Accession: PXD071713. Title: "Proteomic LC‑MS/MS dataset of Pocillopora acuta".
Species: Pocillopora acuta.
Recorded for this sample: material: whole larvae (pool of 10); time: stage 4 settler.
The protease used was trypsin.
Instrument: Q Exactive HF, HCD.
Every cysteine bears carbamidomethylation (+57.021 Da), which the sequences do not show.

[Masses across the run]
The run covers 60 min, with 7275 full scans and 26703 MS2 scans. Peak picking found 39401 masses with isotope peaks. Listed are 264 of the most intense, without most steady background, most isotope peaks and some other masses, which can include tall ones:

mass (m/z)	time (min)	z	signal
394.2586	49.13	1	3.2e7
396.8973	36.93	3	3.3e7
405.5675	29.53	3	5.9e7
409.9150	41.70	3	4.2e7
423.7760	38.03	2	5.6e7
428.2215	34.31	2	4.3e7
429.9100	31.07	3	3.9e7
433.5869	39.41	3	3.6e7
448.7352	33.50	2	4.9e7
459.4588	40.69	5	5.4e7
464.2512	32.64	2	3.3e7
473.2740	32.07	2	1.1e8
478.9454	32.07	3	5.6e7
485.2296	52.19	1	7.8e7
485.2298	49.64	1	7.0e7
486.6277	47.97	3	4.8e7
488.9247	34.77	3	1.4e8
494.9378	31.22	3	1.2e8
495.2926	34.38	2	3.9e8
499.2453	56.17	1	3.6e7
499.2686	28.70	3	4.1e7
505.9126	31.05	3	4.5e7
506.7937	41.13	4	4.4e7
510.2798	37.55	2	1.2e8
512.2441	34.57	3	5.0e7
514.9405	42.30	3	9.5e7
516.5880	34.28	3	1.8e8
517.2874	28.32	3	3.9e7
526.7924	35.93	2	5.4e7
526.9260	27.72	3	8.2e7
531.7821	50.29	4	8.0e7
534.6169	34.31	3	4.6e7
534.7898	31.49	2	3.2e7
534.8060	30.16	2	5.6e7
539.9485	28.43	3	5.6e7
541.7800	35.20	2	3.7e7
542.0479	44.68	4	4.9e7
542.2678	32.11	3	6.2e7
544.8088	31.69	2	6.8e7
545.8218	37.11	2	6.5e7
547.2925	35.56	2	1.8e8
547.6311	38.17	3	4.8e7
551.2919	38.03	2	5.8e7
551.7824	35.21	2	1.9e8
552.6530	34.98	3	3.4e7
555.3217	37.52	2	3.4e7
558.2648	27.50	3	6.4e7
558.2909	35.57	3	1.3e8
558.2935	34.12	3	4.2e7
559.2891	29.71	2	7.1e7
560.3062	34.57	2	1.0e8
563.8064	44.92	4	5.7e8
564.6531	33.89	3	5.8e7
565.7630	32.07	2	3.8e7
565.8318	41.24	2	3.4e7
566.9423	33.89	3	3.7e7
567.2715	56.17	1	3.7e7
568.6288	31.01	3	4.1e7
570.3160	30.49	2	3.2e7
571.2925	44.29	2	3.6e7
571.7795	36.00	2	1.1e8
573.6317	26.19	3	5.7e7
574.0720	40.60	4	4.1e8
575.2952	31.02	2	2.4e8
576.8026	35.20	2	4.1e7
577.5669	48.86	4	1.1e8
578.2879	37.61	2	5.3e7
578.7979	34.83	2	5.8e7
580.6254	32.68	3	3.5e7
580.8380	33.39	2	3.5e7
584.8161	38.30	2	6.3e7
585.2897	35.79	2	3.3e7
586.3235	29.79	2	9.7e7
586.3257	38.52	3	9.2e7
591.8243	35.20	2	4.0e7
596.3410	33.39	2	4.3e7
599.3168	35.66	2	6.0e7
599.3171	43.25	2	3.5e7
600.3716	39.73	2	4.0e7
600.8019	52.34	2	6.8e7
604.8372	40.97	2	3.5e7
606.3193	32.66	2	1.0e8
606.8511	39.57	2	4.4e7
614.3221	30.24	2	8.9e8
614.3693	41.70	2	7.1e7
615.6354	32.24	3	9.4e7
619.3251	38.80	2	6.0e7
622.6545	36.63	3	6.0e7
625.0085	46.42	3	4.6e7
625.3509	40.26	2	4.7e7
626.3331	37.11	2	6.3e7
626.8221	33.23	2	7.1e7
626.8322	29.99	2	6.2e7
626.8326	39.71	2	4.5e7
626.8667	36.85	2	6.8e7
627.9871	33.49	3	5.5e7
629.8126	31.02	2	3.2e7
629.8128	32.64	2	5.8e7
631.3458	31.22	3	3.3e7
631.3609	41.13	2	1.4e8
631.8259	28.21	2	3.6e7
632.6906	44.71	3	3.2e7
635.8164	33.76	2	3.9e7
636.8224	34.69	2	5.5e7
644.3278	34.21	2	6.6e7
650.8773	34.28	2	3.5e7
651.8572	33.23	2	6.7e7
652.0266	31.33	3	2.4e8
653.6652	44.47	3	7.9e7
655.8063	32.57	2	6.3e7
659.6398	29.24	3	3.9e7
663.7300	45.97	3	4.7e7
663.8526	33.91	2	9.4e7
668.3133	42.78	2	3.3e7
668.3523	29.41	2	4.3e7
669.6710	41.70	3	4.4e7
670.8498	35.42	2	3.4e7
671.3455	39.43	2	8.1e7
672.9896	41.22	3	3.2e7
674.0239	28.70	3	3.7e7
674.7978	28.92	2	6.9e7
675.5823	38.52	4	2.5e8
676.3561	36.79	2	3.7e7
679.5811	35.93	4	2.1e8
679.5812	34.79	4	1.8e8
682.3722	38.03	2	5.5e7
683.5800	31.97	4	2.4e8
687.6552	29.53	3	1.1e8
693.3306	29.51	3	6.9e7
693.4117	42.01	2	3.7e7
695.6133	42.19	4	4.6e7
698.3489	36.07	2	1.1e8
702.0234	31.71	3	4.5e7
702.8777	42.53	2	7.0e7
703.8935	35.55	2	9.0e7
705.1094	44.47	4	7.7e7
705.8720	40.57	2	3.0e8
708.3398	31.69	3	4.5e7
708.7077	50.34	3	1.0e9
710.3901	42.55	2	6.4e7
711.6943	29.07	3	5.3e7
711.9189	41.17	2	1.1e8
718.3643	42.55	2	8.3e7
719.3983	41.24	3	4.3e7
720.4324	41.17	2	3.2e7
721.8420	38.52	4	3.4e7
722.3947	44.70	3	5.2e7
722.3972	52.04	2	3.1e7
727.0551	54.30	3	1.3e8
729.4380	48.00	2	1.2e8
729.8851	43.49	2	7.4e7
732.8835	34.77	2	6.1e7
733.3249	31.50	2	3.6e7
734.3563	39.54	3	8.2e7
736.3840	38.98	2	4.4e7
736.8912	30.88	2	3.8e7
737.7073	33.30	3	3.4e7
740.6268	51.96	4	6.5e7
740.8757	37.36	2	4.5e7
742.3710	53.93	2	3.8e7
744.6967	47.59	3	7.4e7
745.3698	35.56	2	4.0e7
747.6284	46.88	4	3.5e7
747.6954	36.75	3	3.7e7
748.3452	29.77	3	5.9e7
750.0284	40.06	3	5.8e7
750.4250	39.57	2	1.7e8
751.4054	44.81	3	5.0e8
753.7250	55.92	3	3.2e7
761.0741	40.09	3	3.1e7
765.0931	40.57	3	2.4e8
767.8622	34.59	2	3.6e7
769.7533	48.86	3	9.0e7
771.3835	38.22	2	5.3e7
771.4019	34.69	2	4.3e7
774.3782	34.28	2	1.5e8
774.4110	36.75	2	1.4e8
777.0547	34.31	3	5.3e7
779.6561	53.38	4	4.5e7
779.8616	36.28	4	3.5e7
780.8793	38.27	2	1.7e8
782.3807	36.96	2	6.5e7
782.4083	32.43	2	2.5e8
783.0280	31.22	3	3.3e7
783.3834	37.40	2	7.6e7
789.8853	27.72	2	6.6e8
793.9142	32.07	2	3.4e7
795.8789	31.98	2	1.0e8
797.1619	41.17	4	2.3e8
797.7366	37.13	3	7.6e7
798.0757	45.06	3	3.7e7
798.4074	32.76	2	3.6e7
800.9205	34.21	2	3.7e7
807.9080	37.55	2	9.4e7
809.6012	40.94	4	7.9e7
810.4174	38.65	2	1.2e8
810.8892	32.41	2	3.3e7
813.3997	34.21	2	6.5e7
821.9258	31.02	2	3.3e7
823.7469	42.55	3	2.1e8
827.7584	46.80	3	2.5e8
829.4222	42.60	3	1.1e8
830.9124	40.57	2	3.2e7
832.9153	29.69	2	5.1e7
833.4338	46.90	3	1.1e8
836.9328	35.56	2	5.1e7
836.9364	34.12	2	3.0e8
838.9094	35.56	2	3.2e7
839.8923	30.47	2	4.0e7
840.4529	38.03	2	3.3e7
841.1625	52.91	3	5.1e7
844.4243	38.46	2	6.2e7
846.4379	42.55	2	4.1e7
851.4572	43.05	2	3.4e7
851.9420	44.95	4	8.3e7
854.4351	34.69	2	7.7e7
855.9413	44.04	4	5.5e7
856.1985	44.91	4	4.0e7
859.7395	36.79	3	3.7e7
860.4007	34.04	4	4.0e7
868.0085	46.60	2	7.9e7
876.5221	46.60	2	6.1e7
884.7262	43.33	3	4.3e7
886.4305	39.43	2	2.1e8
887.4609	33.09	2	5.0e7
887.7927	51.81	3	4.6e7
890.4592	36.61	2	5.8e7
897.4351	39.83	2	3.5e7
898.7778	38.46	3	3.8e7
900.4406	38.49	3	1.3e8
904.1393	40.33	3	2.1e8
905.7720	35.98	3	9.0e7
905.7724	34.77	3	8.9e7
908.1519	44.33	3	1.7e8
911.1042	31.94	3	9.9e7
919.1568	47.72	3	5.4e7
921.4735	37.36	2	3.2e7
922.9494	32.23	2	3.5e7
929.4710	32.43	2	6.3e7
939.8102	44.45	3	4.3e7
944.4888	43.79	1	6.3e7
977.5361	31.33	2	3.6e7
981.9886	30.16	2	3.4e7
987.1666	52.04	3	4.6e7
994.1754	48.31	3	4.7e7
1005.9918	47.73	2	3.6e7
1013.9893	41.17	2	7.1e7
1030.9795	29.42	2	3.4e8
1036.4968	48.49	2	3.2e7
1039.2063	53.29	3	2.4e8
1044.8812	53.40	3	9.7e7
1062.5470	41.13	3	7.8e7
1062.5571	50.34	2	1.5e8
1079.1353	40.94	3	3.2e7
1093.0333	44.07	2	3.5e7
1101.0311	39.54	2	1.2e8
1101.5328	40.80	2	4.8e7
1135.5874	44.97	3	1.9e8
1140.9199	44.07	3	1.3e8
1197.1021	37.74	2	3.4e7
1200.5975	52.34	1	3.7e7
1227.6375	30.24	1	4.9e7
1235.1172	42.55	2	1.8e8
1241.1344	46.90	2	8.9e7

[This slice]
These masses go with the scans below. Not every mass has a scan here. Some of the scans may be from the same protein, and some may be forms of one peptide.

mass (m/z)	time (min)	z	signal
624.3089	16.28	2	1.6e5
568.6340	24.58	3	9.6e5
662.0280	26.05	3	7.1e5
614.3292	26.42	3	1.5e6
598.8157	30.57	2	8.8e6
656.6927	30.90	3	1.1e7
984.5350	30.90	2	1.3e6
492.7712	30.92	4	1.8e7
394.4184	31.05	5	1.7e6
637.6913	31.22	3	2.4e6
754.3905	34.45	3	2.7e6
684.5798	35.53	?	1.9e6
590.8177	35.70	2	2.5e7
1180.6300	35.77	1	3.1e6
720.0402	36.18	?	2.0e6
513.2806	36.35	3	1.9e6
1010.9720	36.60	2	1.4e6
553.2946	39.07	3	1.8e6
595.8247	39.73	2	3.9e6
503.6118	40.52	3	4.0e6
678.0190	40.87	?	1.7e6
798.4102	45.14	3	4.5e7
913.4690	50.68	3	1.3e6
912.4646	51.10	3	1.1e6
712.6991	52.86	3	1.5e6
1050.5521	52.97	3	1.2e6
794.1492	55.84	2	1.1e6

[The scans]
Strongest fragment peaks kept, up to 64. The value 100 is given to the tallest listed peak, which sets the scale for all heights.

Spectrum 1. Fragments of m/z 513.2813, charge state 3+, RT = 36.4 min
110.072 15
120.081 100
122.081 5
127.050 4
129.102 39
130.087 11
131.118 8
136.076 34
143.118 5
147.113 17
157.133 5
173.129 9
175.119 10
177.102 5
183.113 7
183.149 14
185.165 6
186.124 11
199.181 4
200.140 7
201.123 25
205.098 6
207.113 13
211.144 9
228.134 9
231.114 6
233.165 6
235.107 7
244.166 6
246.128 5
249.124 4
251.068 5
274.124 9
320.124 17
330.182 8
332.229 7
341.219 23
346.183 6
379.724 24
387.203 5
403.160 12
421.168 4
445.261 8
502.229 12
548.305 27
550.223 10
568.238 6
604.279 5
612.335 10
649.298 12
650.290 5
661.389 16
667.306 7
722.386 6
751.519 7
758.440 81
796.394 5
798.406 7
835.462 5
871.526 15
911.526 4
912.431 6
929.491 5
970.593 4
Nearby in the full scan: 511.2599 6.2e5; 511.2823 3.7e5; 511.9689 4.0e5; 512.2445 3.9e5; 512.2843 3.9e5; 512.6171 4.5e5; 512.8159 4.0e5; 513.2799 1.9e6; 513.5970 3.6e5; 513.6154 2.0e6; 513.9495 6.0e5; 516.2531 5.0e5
Assignments: 147.113 = y1 +K | 332.229 = y3 +GK | 548.305 = y5 +SE | 661.389 = y6 +L | 758.440 = y7 +P | 379.724 = y7²⁺ | 871.526 = y8 +L | 970.593 = y9 +V | 205.098 = b2 +FG | 320.124 = b3 +D | 568.238 = b5 +FT | 667.306 = b6 +V | 129.102 = y1-H2O | 130.087 = y1-NH3 | 649.298 = b6-H2O | 177.102 = a2 | 173.129 = int. TV-CO | 183.113 = int. TV-H2O | 183.149 = int. LP-CO | 186.124 = int. GK | 201.123 = int. TV | 211.144 = int. LP | 231.114 = int. FT-H2O | 249.124 = int. FT | 421.168 = int. GDFT | 612.335 = int. PLSEGK | 120.081 = F immonium
Potential peptides:
* FGDFTVLPLSEGKK (99%)

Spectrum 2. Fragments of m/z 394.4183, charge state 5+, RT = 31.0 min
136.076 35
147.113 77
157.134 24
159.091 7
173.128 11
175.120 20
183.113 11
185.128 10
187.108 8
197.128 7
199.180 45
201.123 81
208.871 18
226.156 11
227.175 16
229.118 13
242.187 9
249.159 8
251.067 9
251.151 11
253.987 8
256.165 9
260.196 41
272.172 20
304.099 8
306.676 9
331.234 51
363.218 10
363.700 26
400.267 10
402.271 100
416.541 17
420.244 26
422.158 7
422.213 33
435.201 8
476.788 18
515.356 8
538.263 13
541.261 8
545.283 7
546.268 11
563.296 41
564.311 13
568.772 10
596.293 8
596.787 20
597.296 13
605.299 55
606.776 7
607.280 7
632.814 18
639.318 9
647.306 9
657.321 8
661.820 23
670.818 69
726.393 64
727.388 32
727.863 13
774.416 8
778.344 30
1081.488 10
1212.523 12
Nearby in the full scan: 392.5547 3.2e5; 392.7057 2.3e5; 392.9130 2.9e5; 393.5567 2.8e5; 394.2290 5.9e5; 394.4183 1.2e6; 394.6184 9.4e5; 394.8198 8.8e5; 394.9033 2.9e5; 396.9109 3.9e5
Assignments: 147.113 = y1 +K | 260.196 = y2 +I | 331.234 = y3 +A | 402.271 = y4 +A | 515.356 = y5 +I | 226.156 = b2 +KP | 563.296 = b5 +AEH | 605.299 = b10²⁺ | 670.818 = b11²⁺ +M | 242.187 = y2-H2O | 545.283 = b5-H2O | 546.268 = b5-NH3 | 596.293 = b10-H2O²⁺ | 596.787 = b10-NH3²⁺ | 661.820 = b11-H2O²⁺ | 157.134 = int. IA-CO | 185.128 = int. IA | 199.180 = int. II-CO | 227.175 = int. II | 256.165 = int. IAA | 422.158 = int. YEE | 435.201 = int. PAEH | 647.306 = int. PKYEE | 778.344 = int. PKYEEM | 136.076 = Y immonium
Potential peptides:
* KPAEHPKYEEMIIAAIK (99%)

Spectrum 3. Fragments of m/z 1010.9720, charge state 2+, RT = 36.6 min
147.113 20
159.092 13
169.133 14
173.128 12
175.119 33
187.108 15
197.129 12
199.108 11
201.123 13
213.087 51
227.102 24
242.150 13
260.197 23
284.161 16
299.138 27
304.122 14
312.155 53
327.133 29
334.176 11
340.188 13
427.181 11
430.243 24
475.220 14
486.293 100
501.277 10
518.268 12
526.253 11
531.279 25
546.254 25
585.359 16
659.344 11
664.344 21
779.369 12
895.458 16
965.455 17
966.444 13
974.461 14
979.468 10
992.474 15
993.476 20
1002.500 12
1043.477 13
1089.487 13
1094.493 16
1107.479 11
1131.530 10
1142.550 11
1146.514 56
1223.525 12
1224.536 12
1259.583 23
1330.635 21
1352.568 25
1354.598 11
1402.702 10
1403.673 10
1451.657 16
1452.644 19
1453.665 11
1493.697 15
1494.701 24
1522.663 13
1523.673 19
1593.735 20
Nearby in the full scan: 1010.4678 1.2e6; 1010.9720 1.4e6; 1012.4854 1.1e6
Assignments: 147.113 = y1 +K | 260.197 = y2 +I | 486.293 = y4 +PE | 585.359 = y5 +V | 974.461 = y8 +CND | 1089.487 = y9 +D | 1146.514 = y10 +G | 1259.583 = y11 +I | 1330.635 = y12 +A | 1493.697 = y13 +Y | 312.155 = b3 +DVP | 427.181 = b4 +D | 526.253 = b5 +V | 187.108 = a2 | 284.161 = a3 | 242.150 = int. AIG | 334.176 = int. VYA | 340.188 = int. PEI | 475.220 = int. PDVY | 546.254 = int. PDVYA | 659.344 = int. PDVYAI | 1494.701 = y13 iso1
Potential peptides:
* DVPDVYAIGDCNDVPEIK at M+2 (90%)
* DPVDVYAIGDCNDVPEIK at M+2 (10%)
These differ by one swap of neighbours.

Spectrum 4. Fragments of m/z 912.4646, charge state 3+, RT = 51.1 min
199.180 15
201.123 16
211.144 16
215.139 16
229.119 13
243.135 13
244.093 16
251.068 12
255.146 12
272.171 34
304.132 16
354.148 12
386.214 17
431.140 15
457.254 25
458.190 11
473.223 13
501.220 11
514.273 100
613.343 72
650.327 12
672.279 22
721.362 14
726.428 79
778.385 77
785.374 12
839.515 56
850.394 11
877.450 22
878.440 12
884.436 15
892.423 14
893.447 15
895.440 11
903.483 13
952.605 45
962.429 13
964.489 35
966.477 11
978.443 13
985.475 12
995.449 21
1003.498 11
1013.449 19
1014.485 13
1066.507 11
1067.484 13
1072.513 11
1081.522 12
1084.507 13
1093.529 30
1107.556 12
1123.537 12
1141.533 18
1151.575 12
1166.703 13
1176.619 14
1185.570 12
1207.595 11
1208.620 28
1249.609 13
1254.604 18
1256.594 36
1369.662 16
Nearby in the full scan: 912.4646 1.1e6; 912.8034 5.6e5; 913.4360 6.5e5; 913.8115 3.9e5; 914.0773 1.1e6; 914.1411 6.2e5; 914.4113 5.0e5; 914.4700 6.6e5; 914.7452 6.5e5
Assignments: 272.171 = y2 +PR | 386.214 = y3 +N | 457.254 = y4 +A | 514.273 = y5 +G | 613.343 = y6 +V | 726.428 = y7 +I | 839.515 = y8 +L | 952.605 = y9 +L | 1166.703 = y11 +DV | 1013.449 = b9 | 1084.507 = b10 +A | 1141.533 = b11 +G | 1254.604 = b12 +I | 255.146 = y2-NH3 | 995.449 = b9-H2O | 1066.507 = b10-H2O | 1067.484 = b10-NH3 | 985.475 = a9 | 215.139 = int. TI | 243.135 = int. IE | 431.140 = int. EDAD
Potential peptides:
* SSYIM(+15.99)NSTIAGIEDADVLLIVGANPR (99%)

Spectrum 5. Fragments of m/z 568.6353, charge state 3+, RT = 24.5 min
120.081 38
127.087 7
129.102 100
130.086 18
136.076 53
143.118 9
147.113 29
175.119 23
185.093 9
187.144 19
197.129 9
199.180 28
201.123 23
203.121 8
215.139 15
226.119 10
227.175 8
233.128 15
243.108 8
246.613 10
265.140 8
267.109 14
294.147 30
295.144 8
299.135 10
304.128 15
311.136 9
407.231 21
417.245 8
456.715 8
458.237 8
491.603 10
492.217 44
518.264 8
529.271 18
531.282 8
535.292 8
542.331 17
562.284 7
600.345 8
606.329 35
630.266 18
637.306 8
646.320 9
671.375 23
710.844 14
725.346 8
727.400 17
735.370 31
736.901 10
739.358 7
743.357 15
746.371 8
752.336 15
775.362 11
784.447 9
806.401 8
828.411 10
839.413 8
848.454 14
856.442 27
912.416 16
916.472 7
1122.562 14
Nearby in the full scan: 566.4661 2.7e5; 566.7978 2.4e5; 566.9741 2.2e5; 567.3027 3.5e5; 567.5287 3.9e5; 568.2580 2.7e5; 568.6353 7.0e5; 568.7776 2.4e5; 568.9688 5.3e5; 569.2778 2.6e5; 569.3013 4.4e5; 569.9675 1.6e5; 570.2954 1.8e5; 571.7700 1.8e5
Assignments: 147.113 = y1 +K | 294.147 = y2 +M(+15.99) | 407.231 = y3 +I | 535.292 = y4 +Q | 606.329 = y5 +A | 735.370 = y6 +E | 848.454 = y7 +L | 739.358 = y12²⁺ | 227.175 = b2 +LL | 727.400 = b6 | 856.442 = b7 +E | 129.102 = y1-H2O | 130.086 = y1-NH3 | 518.264 = y4-NH3 | 542.331 = y5-CH4SO | 671.375 = y6-CH4SO | 839.413 = b7-NH3 | 199.180 = a2
Potential peptides:
* LLKENEELEAQIM(+15.99)K (99%)
Probably co-isolated: HEPQPYVPSNPIHENDIER/4 at m/z 568.52, with 175.119 = y1 | 267.109 = b2 | 417.245 = y3 | 492.217 = b4 | 752.336 = b6 | 775.362 = y6 | 912.416 = y7

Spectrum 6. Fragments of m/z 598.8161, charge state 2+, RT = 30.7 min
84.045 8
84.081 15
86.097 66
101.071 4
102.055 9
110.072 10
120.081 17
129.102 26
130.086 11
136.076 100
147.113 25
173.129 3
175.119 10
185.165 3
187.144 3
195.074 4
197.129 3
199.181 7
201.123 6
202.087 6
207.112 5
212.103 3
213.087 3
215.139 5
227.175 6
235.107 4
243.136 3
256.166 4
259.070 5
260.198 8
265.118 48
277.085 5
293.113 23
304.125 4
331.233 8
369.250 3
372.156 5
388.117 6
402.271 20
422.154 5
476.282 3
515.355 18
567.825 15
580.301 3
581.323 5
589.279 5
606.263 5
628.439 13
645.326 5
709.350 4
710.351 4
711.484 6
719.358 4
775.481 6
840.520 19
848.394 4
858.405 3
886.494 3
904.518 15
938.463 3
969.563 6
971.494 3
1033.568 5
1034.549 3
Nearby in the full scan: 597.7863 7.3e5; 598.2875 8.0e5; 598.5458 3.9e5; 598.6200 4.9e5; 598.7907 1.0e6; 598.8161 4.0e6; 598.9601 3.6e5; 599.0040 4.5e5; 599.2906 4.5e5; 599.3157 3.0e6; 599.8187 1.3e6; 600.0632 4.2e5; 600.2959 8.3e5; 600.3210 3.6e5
Relative to scan 2, this peptide measures about 771.44 Da lighter. The peaks in common include that scan's y1, y2, y3, y4 and y5.
Assignments: 147.113 = y1 +K | 260.198 = y2 +I | 331.233 = y3 +A | 402.271 = y4 +A | 515.355 = y5 +I | 628.439 = y6 +I | 775.481 = y7 +M(+15.99) | 904.518 = y8 +E | 1033.568 = y9 +E | 293.113 = b2 +YE | 422.154 = b3 +E | 129.102 = y1-H2O | 130.086 = y1-NH3 | 840.520 = y8-CH4SO | 969.563 = y9-CH4SO | 848.394 = b7-H2O | 265.118 = a2 | 199.181 = int. II-CO | 227.175 = int. II | 256.166 = int. IAA | 277.085 = int. EM(+15.99) | 369.250 = int. IIAA | 84.045 = E-H2O immonium | 84.081 = K-NH3 immonium | 86.097 = L/I immonium | 102.055 = E immonium | 136.076 = Y immonium
Potential peptides:
* YEEM(+15.99)IIAAIK (99%)

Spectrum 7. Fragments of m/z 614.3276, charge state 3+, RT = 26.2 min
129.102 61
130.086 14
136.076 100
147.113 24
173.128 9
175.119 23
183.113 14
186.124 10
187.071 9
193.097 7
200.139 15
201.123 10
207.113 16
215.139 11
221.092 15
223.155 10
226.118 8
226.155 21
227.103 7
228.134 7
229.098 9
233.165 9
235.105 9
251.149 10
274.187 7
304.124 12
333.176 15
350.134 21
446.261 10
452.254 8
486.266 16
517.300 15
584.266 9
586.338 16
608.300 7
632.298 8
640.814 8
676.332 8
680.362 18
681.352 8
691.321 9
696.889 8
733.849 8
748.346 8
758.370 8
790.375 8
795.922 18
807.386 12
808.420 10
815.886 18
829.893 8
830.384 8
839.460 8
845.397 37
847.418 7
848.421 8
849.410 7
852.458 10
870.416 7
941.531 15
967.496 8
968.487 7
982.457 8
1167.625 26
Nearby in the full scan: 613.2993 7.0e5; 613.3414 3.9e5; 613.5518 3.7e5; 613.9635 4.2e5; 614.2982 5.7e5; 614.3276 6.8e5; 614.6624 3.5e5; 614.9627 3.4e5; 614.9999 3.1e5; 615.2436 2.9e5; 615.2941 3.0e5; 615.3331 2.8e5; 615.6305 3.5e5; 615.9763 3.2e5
Assignments: 147.113 = y1 +K | 941.531 = y9 | 1167.625 = y11 +PE | 696.889 = y13²⁺ +PK | 839.460 = y16²⁺ +GEV | 221.092 = b2 +YG | 350.134 = b3 +E | 129.102 = y1-H2O | 130.086 = y1-NH3 | 193.097 = a2 | 136.076 = Y immonium
Potential peptides:
* YGEVPKPEPAEGEVLVK (90%)

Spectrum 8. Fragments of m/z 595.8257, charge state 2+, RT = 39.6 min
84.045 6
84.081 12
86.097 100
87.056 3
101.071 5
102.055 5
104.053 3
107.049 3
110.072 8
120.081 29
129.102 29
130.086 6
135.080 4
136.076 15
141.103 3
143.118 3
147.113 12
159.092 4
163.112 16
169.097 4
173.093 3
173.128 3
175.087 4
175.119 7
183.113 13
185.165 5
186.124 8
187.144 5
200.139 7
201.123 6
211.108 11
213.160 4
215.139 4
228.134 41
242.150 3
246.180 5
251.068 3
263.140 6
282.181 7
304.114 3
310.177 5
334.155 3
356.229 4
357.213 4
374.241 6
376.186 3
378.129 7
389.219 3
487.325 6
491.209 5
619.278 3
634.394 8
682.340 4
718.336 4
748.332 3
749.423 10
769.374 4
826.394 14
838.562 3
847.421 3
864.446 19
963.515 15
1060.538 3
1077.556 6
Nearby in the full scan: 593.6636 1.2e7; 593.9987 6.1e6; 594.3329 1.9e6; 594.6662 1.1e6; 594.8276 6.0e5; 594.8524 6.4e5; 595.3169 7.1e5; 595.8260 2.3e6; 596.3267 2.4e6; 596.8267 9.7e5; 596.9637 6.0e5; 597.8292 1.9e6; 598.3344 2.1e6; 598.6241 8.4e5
Assignments: 147.113 = y1 +K | 246.180 = y2 +V | 374.241 = y3 +Q | 487.325 = y4 +L | 634.394 = y5 +F | 749.423 = y6 +D | 864.446 = y7 +D | 963.515 = y8 +V | 1077.556 = y9 +N | 228.134 = b2 +LN | 129.102 = y1-H2O | 130.086 = y1-NH3 | 356.229 = y3-H2O | 357.213 = y3-NH3 | 847.421 = y7-NH3 | 1060.538 = y9-NH3 | 211.108 = b2-NH3 | 310.177 = b3-NH3 | 200.139 = a2 | 242.150 = int. LQ | 376.186 = int. DFL | 378.129 = int. DDF | 389.219 = int. FLQ | 84.045 = Q-NH3 immonium | 84.081 = K-NH3 immonium | 86.097 = L/I immonium | 87.056 = N immonium | 101.071 = Q immonium | 120.081 = F immonium
Potential peptides:
* LNVDDFLQVK (99%)

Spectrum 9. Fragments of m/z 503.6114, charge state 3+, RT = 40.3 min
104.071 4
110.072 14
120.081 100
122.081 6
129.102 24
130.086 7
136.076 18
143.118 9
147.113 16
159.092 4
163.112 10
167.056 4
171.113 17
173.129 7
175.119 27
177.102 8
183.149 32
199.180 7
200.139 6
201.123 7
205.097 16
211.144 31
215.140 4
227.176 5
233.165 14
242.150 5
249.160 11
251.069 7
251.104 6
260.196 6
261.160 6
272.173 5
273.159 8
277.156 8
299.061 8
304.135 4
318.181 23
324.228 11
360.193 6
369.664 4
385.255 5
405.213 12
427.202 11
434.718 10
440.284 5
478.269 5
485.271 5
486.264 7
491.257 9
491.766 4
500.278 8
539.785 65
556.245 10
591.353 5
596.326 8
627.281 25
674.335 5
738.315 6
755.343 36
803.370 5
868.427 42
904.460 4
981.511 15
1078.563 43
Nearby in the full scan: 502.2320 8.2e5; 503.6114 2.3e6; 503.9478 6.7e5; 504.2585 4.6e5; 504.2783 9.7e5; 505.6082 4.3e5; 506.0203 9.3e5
Assignments: 175.119 = y1 +R | 427.202 = y3 +HD | 556.245 = y4 +E | 627.281 = y5 +A | 755.343 = y6 +Q | 868.427 = y7 +L | 434.718 = y7²⁺ | 981.511 = y8 +L | 491.257 = y8²⁺ | 1078.563 = y9 +P | 539.785 = y9²⁺ | 596.326 = y10²⁺ +L | 171.113 = b2 +IG | 318.181 = b3 +F | 738.315 = y6-NH3 | 369.664 = y6-NH3²⁺ | 143.118 = a2 | 177.102 = int. GF-CO | 183.149 = int. LP-CO | 199.180 = int. LL-CO | 205.097 = int. GF | 211.144 = int. LP | 227.176 = int. LL | 233.165 = int. FL-CO | 242.150 = int. LQ | 261.160 = int. FL | 324.228 = int. LPL | 110.072 = H immonium | 120.081 = F immonium
Potential peptides:
* IGFLPLLQAEHDR (99%)

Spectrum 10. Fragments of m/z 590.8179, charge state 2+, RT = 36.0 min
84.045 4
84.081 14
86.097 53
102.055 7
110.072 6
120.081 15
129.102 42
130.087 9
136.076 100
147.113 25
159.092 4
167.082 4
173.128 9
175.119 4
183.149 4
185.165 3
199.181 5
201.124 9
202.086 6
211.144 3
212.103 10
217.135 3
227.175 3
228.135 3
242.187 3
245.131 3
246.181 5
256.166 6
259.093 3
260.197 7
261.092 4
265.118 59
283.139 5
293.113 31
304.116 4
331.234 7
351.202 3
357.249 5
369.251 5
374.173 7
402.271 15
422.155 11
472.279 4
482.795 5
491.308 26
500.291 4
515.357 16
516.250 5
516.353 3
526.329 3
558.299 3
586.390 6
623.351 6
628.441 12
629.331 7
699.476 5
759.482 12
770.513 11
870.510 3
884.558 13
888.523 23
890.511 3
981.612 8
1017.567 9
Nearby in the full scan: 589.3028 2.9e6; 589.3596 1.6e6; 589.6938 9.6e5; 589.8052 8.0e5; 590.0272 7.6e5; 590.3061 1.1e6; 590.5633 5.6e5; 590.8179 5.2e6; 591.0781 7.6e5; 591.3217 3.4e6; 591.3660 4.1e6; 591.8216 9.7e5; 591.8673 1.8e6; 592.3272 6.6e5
Relative to scan 6, the neutral mass is about 16.00 Da lighter. Recurring here: scan 6's b2, b3, y1, y2, y3, y4, y5 and y6. Shifted by that mass: scan 6's y7 to 759.482, y8 to 888.523, y9 to 1017.567.
Assignments: 147.113 = y1 +K | 260.197 = y2 +I | 331.234 = y3 +A | 402.271 = y4 +A | 515.357 = y5 +I | 628.441 = y6 +I | 759.482 = y7 +M | 888.523 = y8 +E | 1017.567 = y9 +E | 293.113 = b2 +YE | 422.155 = b3 +E | 129.102 = y1-H2O | 130.087 = y1-NH3 | 242.187 = y2-H2O | 870.510 = y8-H2O | 265.118 = a2 | 199.181 = int. II-CO | 217.135 = int. MI-CO | 227.175 = int. II | 245.131 = int. MI | 256.166 = int. IAA | 259.093 = int. EE | 261.092 = int. EM | 369.251 = int. IIAA | 374.173 = int. EMI | 84.045 = E-H2O immonium | 84.081 = K-NH3 immonium | 86.097 = L/I immonium | 102.055 = E immonium | 136.076 = Y immonium
Potential peptides:
* YEEMIIAAIK (99%)
Probably co-isolated: LSPNALNIIVK/2 at m/z 591.37, with 201.124 = b2 | 246.181 = y2 | 586.390 = y5 | 699.476 = y6 | 770.513 = y7 | 884.558 = y8 | 981.612 = y9

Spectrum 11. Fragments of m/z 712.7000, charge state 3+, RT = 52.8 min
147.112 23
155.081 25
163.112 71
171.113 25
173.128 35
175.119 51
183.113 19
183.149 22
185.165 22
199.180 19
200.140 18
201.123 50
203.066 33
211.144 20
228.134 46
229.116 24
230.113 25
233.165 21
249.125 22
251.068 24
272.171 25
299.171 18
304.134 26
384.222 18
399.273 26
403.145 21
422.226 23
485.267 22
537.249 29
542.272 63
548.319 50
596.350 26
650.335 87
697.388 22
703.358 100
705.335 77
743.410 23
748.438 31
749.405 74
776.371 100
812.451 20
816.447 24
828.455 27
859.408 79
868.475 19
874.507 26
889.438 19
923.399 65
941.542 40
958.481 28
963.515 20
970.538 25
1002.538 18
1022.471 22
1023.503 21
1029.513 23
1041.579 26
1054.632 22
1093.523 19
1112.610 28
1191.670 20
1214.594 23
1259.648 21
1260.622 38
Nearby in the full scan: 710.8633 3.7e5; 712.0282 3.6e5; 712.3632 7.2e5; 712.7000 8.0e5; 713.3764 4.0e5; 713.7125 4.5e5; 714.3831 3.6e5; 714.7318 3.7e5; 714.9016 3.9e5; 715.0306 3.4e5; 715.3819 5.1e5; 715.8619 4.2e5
Assignments: 175.119 = y1 +R | 542.272 = y4 +GFY | 705.335 = y5 +Y | 776.371 = y6 +A | 923.399 = y7 +M(+15.99) | 1022.471 = y8 +V | 1093.523 = y9 +A | 155.081 = b2 +GP | 596.350 = b7 | 743.410 = b8 +F | 970.538 = b11 +LGG | 1041.579 = b12 +A | 1112.610 = b13 +A | 859.408 = y7-CH4SO | 958.481 = y8-CH4SO | 1029.513 = y9-CH4SO | 1214.594 = y12-CH4SO | 228.134 = int. LGG | 299.171 = int. LGGA
Potential peptides:
* GPSGIALFLGGAAVM(+15.99)AYGFYR at M+2 (99%)

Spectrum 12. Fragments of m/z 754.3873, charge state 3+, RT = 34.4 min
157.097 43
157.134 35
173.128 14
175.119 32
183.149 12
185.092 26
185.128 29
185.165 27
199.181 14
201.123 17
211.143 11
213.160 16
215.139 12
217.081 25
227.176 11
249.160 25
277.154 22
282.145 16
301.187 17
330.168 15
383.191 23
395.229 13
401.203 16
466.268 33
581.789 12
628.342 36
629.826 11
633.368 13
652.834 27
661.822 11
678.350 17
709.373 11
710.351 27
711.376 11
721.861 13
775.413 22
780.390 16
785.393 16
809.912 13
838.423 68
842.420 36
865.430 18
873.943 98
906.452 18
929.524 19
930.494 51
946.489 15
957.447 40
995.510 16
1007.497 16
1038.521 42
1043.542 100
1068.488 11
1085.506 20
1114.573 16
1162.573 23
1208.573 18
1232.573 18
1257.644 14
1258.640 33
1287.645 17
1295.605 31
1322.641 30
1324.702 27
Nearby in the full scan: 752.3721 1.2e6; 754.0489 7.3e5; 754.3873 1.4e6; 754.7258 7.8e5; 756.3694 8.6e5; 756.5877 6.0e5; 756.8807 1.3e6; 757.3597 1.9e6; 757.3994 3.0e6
Assignments: 175.119 = y1 +R | 929.524 = y7 | 652.834 = y10²⁺ +PYD | 709.373 = y11²⁺ +L | 809.912 = y13²⁺ +NS | 838.423 = y14²⁺ +G | 873.943 = y15²⁺ +A | 1038.521 = y18²⁺ +SEI | 185.128 = b2 +AL | 401.203 = b4 +SE | 1287.645 = y10-NH3 | 865.430 = y15-NH3²⁺ | 383.191 = b4-H2O | 157.134 = a2 | 330.168 = int. LSE
Potential peptides:
* ALSEIAGNSLPYDNLEEIRR at M+1 (90%)

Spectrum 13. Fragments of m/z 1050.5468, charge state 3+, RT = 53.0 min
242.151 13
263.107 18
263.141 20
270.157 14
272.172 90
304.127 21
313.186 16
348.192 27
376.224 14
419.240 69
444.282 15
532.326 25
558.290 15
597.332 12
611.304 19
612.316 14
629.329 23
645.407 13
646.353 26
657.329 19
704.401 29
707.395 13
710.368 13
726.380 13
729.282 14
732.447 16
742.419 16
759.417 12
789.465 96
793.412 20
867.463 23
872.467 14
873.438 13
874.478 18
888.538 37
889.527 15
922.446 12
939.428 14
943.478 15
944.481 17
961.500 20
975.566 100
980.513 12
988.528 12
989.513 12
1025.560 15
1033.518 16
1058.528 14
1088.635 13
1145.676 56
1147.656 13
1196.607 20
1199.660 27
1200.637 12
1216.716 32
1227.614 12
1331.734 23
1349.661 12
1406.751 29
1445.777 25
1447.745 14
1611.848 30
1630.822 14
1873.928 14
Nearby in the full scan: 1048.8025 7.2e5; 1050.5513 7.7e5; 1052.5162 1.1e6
Assignments: none made
Potential peptides: not identified

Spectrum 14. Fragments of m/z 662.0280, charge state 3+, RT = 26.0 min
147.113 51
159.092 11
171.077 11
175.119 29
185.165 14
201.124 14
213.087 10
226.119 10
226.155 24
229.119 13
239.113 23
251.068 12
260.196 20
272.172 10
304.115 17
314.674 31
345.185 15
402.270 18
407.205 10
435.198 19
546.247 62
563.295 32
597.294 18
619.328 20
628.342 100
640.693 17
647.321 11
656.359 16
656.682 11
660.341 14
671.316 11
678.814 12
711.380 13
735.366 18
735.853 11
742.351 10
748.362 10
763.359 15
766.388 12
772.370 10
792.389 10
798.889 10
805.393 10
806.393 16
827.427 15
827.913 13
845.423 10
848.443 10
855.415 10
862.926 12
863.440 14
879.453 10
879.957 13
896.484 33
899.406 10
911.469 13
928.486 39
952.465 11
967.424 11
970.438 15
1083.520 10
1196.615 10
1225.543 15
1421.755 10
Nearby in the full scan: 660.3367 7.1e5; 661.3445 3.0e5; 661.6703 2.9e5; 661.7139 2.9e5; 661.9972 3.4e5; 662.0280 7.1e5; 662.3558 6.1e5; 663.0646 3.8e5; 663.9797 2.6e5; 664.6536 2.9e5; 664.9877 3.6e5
Against scan 2, this peptide measures about 16.01 Da heavier. Shared peaks include that scan's b2, b5, y1, y2 and y4. Moved by the same mass, divided by the ion's charge: scan 2's b11²⁺ to 678.814.
Assignments: 147.113 = y1 +K | 260.196 = y2 +I | 402.270 = y4 +AA | 1196.615 = y10 | 1421.755 = y12 +PK | 711.380 = y12²⁺ | 879.957 = y15²⁺ +AEH | 928.486 = y16²⁺ +P | 619.328 = y16³⁺ | 226.155 = b2 +KP | 563.295 = b5 +AEH | 660.341 = b6 +P | 678.814 = b11²⁺ | 735.366 = b12²⁺ +I | 827.427 = b14²⁺ +IA | 862.926 = b15²⁺ +A | 896.484 = y16-CH4SO²⁺ | 640.693 = prec-CH4SO³⁺ | 656.359 = prec-NH3³⁺ | 435.198 = int. PAEH
Potential peptides:
* KPAEHPKYEEM(+15.99)IIAAIK (90%)

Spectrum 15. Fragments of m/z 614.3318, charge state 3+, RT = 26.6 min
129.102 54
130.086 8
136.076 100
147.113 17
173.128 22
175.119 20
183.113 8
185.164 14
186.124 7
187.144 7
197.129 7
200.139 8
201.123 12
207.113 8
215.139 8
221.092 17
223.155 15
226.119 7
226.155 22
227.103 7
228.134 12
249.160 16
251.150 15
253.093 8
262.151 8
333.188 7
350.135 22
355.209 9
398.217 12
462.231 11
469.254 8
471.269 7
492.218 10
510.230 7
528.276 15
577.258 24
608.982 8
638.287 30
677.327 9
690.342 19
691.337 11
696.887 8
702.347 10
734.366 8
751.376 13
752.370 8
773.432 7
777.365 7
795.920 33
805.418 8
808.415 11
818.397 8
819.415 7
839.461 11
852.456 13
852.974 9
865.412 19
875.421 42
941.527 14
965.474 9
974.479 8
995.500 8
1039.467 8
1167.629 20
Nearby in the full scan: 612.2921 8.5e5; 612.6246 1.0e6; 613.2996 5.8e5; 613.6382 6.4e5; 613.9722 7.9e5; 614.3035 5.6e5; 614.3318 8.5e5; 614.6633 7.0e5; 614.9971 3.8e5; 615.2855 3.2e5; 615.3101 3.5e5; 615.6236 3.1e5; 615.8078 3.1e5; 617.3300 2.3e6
Same precursor as scan 7 and at about the same time. Shared peaks include scan 7's b2, b3, y1, y9, y11, y13²⁺ and y16²⁺.
Assignments: 147.113 = y1 +K | 773.432 = y7 | 941.527 = y9 +PA | 471.269 = y9²⁺ | 1167.629 = y11 +PE | 696.887 = y13²⁺ +PK | 839.461 = y16²⁺ +GEV | 221.092 = b2 +YG | 350.135 = b3 +E | 129.102 = y1-H2O | 130.086 = y1-NH3 | 136.076 = Y immonium
Potential peptides:
* YGEVPKPEPAEGEVLVK (90%)
Probably co-isolated: DHASVQLNVGQIDETGR/3 at m/z 613.64, with 175.119 = y1 | 253.093 = b2 | 333.188 = y3 | 462.231 = y4 | 510.230 = b5 | 577.258 = y5 | 638.287 = b6 | 690.342 = y6 | 751.376 = b7 | 818.397 = y7 | 865.412 = b8 | 875.421 = y8

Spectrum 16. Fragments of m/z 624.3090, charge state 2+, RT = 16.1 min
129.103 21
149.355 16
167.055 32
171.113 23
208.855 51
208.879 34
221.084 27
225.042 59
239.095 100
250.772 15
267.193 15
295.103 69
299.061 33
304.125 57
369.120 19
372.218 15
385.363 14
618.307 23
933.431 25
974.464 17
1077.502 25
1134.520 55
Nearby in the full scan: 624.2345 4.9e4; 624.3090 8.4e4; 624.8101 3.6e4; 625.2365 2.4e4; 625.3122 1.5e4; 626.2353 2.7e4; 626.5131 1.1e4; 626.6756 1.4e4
Assignments: none made
Potential peptides: unassigned

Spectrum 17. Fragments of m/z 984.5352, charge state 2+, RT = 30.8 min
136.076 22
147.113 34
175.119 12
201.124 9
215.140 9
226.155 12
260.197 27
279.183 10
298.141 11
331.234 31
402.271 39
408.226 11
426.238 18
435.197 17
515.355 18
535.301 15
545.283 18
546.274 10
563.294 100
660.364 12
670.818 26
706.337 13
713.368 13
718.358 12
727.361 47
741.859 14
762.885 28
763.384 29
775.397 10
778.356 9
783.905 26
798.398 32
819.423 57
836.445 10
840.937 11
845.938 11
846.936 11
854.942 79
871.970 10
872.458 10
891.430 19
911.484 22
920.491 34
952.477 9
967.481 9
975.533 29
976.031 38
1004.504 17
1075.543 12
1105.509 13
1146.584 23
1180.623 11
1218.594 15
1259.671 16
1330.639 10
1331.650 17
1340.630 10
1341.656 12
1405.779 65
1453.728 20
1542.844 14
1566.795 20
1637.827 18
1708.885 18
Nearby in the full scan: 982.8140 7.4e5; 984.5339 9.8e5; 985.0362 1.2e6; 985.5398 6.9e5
The same neutral mass as scan 2, in a different charge state and at about the same time. The peaks in common include scan 2's b2, b5, b11²⁺, y1, y2, y3, y4 and y5.
Assignments: 147.113 = y1 +K | 260.197 = y2 +I | 331.234 = y3 +A | 402.271 = y4 +A | 515.355 = y5 +I | 1180.623 = y10 | 1405.779 = y12 +PK | 1542.844 = y13 +H | 836.445 = y14²⁺ +E | 871.970 = y15²⁺ +A | 920.491 = y16²⁺ +P | 226.155 = b2 +KP | 426.238 = b4 +AE | 563.294 = b5 +H | 1340.630 = b11 | 670.818 = b11²⁺ | 1453.728 = b12 +I | 727.361 = b12²⁺ | 1566.795 = b13 +I | 783.905 = b13²⁺ | 1637.827 = b14 +A | 819.423 = b14²⁺ | 1708.885 = b15 +A | 854.942 = b15²⁺ | 911.484 = b16²⁺ +I | 279.183 = b3-H2O | 408.226 = b4-H2O | 545.283 = b5-H2O | 546.274 = b5-NH3 | 718.358 = b12-H2O²⁺ | 775.397 = b13-NH3²⁺ | 845.938 = b15-H2O²⁺ | 535.301 = a5 | 975.533 = prec-H2O²⁺ | 976.031 = prec-NH3²⁺ | 298.141 = int. PAE | 435.197 = int. PAEH | 136.076 = Y immonium
Potential peptides:
* KPAEHPKYEEMIIAAIK (99%)

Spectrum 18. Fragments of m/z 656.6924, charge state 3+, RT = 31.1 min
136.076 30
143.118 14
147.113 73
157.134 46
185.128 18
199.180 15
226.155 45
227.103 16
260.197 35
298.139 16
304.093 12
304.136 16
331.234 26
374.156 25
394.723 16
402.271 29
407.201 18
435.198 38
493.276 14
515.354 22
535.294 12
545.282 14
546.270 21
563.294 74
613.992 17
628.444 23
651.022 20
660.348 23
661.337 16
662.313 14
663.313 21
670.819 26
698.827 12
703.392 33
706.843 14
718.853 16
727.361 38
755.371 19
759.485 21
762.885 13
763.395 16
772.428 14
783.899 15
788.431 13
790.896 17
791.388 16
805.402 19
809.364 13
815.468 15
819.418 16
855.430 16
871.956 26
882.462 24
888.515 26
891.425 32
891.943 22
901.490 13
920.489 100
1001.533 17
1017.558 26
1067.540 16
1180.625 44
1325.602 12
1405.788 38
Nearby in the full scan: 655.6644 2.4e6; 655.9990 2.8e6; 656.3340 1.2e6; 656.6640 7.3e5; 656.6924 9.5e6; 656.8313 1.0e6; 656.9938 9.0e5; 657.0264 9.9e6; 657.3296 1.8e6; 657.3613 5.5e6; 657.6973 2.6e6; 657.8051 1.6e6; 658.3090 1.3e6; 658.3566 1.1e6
Same neutral mass as scan 2, in a different charge state and at about the same time. Shared peaks include that scan's b2, b5, b11²⁺, y1, y2, y3, y4 and y5.
Assignments: 147.113 = y1 +K | 260.197 = y2 +I | 331.234 = y3 +A | 402.271 = y4 +A | 515.354 = y5 +I | 628.444 = y6 +I | 759.485 = y7 +M | 888.515 = y8 +E | 1017.558 = y9 +E | 1180.625 = y10 +Y | 1405.788 = y12 +PK | 703.392 = y12²⁺ | 871.956 = y15²⁺ +AEH | 920.489 = y16²⁺ +P | 613.992 = y16³⁺ | 226.155 = b2 +KP | 563.294 = b5 +AEH | 660.348 = b6 +P | 788.431 = b7 +K | 394.723 = b7²⁺ | 670.819 = b11²⁺ | 727.361 = b12²⁺ +I | 783.899 = b13²⁺ +I | 819.418 = b14²⁺ +A | 545.282 = b5-H2O | 546.270 = b5-NH3 | 662.313 = b11-NH3²⁺ | 718.853 = b12-NH3²⁺ | 535.294 = a5 | 651.022 = prec-NH3³⁺ | 157.134 = int. IA-CO | 185.128 = int. IA | 298.139 = int. PAE | 435.198 = int. PAEH | 136.076 = Y immonium
Potential peptides:
* KPAEHPKYEEMIIAAIK (99%)

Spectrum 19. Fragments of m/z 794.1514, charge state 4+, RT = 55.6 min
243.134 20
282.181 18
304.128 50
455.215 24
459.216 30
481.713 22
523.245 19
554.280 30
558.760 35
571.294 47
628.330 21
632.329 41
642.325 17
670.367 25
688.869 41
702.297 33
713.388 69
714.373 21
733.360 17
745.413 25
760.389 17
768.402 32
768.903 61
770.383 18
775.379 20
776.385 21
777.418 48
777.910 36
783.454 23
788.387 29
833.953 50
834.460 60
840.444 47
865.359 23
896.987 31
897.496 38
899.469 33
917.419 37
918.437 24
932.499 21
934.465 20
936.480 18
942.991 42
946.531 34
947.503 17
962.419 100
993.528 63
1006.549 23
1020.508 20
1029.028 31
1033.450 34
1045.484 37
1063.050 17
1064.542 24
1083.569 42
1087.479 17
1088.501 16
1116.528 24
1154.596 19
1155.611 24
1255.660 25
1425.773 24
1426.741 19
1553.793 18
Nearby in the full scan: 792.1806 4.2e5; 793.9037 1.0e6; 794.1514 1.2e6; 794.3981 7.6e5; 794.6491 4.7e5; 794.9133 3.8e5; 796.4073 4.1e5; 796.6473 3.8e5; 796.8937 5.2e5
Assignments: 571.294 = y5 | 670.367 = y6 +V | 783.454 = y7 +L | 1083.569 = y9 +HY | 1154.596 = y10 +A | 1255.660 = y11 +T | 628.330 = y11²⁺ | 1425.773 = y13 +GL | 713.388 = y13²⁺ | 1553.793 = y14 +Q | 777.418 = y14²⁺ | 833.953 = y15²⁺ +I | 899.469 = y16²⁺ +M | 942.991 = y17²⁺ +S | 993.528 = y18²⁺ +T | 1029.028 = y19²⁺ +A | 1064.542 = y20²⁺ +A | 554.280 = b5 | 788.387 = b7 +SF | 917.419 = b8 +E | 1045.484 = b9 +Q | 1116.528 = b10 +A | 768.402 = y14-H2O²⁺ | 768.903 = y14-NH3²⁺ | 934.465 = y17-NH3²⁺ | 1020.508 = y19-NH3²⁺ | 770.383 = b7-H2O | 760.389 = a7 | 243.134 = int. EI | 455.215 = int. PDEI | 834.460 = y15²⁺ iso1
Potential peptides:
* VPDEISFEQAATSMIQGLTAHYLVHTTGR at M+1 (95%)

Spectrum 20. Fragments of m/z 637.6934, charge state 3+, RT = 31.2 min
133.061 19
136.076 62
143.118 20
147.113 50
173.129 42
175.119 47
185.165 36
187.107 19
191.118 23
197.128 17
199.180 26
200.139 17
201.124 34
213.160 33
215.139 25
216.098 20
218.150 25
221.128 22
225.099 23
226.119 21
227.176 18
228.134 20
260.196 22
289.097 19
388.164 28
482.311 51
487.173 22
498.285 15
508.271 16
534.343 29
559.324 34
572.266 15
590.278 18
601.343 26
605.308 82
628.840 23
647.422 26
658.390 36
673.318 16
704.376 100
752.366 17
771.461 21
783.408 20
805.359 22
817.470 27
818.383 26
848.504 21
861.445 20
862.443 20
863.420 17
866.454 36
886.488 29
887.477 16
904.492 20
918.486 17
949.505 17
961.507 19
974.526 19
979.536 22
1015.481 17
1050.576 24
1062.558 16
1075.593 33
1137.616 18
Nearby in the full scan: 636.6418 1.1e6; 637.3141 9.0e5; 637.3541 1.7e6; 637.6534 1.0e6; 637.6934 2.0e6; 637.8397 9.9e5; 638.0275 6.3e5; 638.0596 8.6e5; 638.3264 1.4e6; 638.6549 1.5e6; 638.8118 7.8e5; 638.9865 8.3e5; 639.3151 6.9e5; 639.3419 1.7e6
Assignments: 147.113 = y1 +K | 218.150 = y2 +A | 605.308 = y5 +CQV | 704.376 = y6 +V | 817.470 = y7 +L | 904.492 = y8 +S | 961.507 = y9 +G | 1062.558 = y10 +T | 213.160 = b2 +VL | 534.343 = b5 +IHA | 647.422 = b6 +I | 848.504 = b9 +SGG | 200.139 = y2-H2O | 201.124 = y2-NH3 | 886.488 = y8-H2O | 887.477 = y8-NH3 | 1075.593 = b12-H2O | 185.165 = a2 | 216.098 = int. GGT | 388.164 = int. VCQ
Potential peptides:
* VLIHAISGGTGSLVCQVAK at M+1 (99%)

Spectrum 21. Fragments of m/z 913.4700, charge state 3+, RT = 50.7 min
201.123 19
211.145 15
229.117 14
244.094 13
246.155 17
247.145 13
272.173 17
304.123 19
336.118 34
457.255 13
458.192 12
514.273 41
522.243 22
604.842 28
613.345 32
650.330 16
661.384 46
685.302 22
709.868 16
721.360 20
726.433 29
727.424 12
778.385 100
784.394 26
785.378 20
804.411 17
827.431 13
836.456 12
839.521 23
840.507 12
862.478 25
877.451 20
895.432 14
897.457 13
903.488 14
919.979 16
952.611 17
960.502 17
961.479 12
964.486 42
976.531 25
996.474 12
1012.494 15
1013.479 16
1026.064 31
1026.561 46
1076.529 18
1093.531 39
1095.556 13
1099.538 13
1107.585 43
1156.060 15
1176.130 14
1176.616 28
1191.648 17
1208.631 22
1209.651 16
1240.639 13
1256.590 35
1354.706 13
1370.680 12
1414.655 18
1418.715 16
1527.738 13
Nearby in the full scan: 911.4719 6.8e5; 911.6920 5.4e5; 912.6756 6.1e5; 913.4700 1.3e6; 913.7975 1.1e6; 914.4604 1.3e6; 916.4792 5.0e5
Assignments: 272.173 = y2 +PR | 457.255 = y4 +AN | 514.273 = y5 +G | 613.345 = y6 +V | 726.433 = y7 +I | 839.521 = y8 +L | 952.611 = y9 +L | 1013.479 = b9
Potential peptides:
* SSYIM(+15.99)NSTIAGIEDADVLLIVGANPR at M+3 (85%)

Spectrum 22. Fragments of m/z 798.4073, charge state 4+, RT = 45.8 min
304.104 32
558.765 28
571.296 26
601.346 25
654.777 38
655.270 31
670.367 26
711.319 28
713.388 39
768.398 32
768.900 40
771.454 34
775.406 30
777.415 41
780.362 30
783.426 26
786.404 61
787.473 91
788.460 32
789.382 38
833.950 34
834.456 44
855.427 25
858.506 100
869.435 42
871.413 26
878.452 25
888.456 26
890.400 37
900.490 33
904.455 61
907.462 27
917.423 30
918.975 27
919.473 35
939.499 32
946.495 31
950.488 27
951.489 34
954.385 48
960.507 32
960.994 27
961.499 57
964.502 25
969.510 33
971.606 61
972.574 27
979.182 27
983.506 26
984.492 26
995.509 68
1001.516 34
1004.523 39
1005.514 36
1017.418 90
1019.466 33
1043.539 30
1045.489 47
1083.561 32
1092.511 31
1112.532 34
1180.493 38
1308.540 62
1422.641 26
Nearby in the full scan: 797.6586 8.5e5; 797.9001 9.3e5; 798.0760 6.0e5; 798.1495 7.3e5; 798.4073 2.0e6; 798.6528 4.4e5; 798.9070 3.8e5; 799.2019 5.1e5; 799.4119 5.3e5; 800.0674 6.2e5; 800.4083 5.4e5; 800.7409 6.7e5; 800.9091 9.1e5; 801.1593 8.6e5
Assignments: 571.296 = y5 | 670.367 = y6 +V | 946.495 = y8 +YL | 1083.561 = y9 +H | 713.388 = y13²⁺ | 777.415 = y14²⁺ +Q | 833.950 = y15²⁺ +I | 907.462 = y16²⁺ +M(+15.99) | 1001.516 = y18²⁺ +TS | 917.423 = b8 | 1045.489 = b9 +Q | 768.398 = y14-H2O²⁺ | 768.900 = y14-NH3²⁺ | 969.510 = y18-CH4SO²⁺ | 834.456 = y15²⁺ iso1
Potential peptides:
* VPDEISFEQAATSM(+15.99)IQGLTAHYLVHTTGR at M+2 (90%)

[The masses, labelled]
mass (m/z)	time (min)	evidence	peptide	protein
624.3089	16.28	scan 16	unknown	-
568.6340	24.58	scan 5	LLKENEELEAQIM(+15.99)K	NADH dehydrogenase [ubiquinone] 1 alpha subcomplex subunit 13 (A0A3M6TAV8)
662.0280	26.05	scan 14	KPAEHPKYEEM(+15.99)IIAAIK	H15 domain-containing protein (A0AAU9W6J2)
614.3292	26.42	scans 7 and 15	YGEVPKPEPAEGEVLVK	Probable quinone oxidoreductase (A0AAU9VKZ2)
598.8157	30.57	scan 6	YEEM(+15.99)IIAAIK	H15 domain-containing protein (A0AAU9W6J2)
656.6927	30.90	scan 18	KPAEHPKYEEMIIAAIK	H15 domain-containing protein (A0AAU9W6J2)
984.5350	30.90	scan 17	KPAEHPKYEEMIIAAIK	H15 domain-containing protein (A0AAU9W6J2)
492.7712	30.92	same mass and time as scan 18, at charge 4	KPAEHPKYEEMIIAAIK	H15 domain-containing protein (A0AAU9W6J2)
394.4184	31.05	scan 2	KPAEHPKYEEMIIAAIK	H15 domain-containing protein (A0AAU9W6J2)
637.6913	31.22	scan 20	VLIHAISGGTGSLVCQVAK at M+1	Probable quinone oxidoreductase (A0AAU9VKZ2)
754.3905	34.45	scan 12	ALSEIAGNSLPYDNLEEIRR at M+1	NADH-ubiquinone oxidoreductase 75 kDa subunit, mitochondrial (A0A3M6UVB5)
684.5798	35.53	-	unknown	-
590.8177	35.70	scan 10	YEEMIIAAIK	H15 domain-containing protein (A0AAU9W6J2)
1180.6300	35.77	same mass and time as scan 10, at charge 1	YEEMIIAAIK	H15 domain-containing protein (A0AAU9W6J2)
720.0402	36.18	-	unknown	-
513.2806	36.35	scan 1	FGDFTVLPLSEGKK	Probable quinone oxidoreductase (A0AAU9VKZ2)
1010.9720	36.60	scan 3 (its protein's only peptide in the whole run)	DVPDVYAIGDCNDVPEIK at M+2	Ferroptosis suppressor protein 1 (A0A3M6URE1) (rests on one peptide)
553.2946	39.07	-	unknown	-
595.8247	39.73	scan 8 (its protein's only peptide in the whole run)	LNVDDFLQVK	Ferroptosis suppressor protein 1 (A0A3M6URE1) (rests on one peptide)
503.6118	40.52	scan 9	IGFLPLLQAEHDR	NADH dehydrogenase [ubiquinone] 1 alpha subcomplex subunit 13 (A0A3M6TAV8)
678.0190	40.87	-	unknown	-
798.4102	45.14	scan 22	VPDEISFEQAATSM(+15.99)IQGLTAHYLVHTTGR at M+2	Probable quinone oxidoreductase (A0AAU9VKZ2)
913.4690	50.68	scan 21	SSYIM(+15.99)NSTIAGIEDADVLLIVGANPR at M+3	NADH-ubiquinone oxidoreductase 75 kDa subunit, mitochondrial (A0A3M6UVB5)
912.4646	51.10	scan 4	SSYIM(+15.99)NSTIAGIEDADVLLIVGANPR	NADH-ubiquinone oxidoreductase 75 kDa subunit, mitochondrial (A0A3M6UVB5)
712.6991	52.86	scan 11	GPSGIALFLGGAAVM(+15.99)AYGFYR at M+2	NADH dehydrogenase [ubiquinone] 1 alpha subcomplex subunit 13 (A0A3M6TAV8)
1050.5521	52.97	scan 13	unknown	-
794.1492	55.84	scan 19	VPDEISFEQAATSMIQGLTAHYLVHTTGR at M+1	Probable quinone oxidoreductase (A0AAU9VKZ2)

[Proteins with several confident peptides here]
- Scans 1, 7, 15, 19, 20 and 22: 4 peptides of Probable quinone oxidoreductase (PMEA_00010345, A0AAU9VKZ2, Pocillopora meandrina). These scans cover residues 19-35, 114-142, 149-167 and 298-311 of its 329 residues.
- Scans 2, 6, 10, 14, 17 and 18: 2 peptides of H15 domain-containing protein (PMEA_00002097, A0AAU9W6J2, Pocillopora meandrina). These scans cover residues 47-63 of its 219 residues.
- Scans 3 and 8: 2 peptides of Ferroptosis suppressor protein 1 (pdam_00022641, A0A3M6URE1, Pocillopora damicornis). These scans cover residues 178-205 of its 310 residues.
- Scans 4, 12 and 21: 2 peptides of NADH-ubiquinone oxidoreductase 75 kDa subunit, mitochondrial (pdam_00005805, A0A3M6UVB5, Pocillopora damicornis). These scans cover residues 366-391 and 607-626 of its 700 residues.
- Scans 5, 9 and 11: 3 peptides of NADH dehydrogenase [ubiquinone] 1 alpha subcomplex subunit 13 (pdam_00020749, A0A3M6TAV8, Pocillopora damicornis). These scans cover residues 33-53, 73-85 and 90-103 of its 131 residues.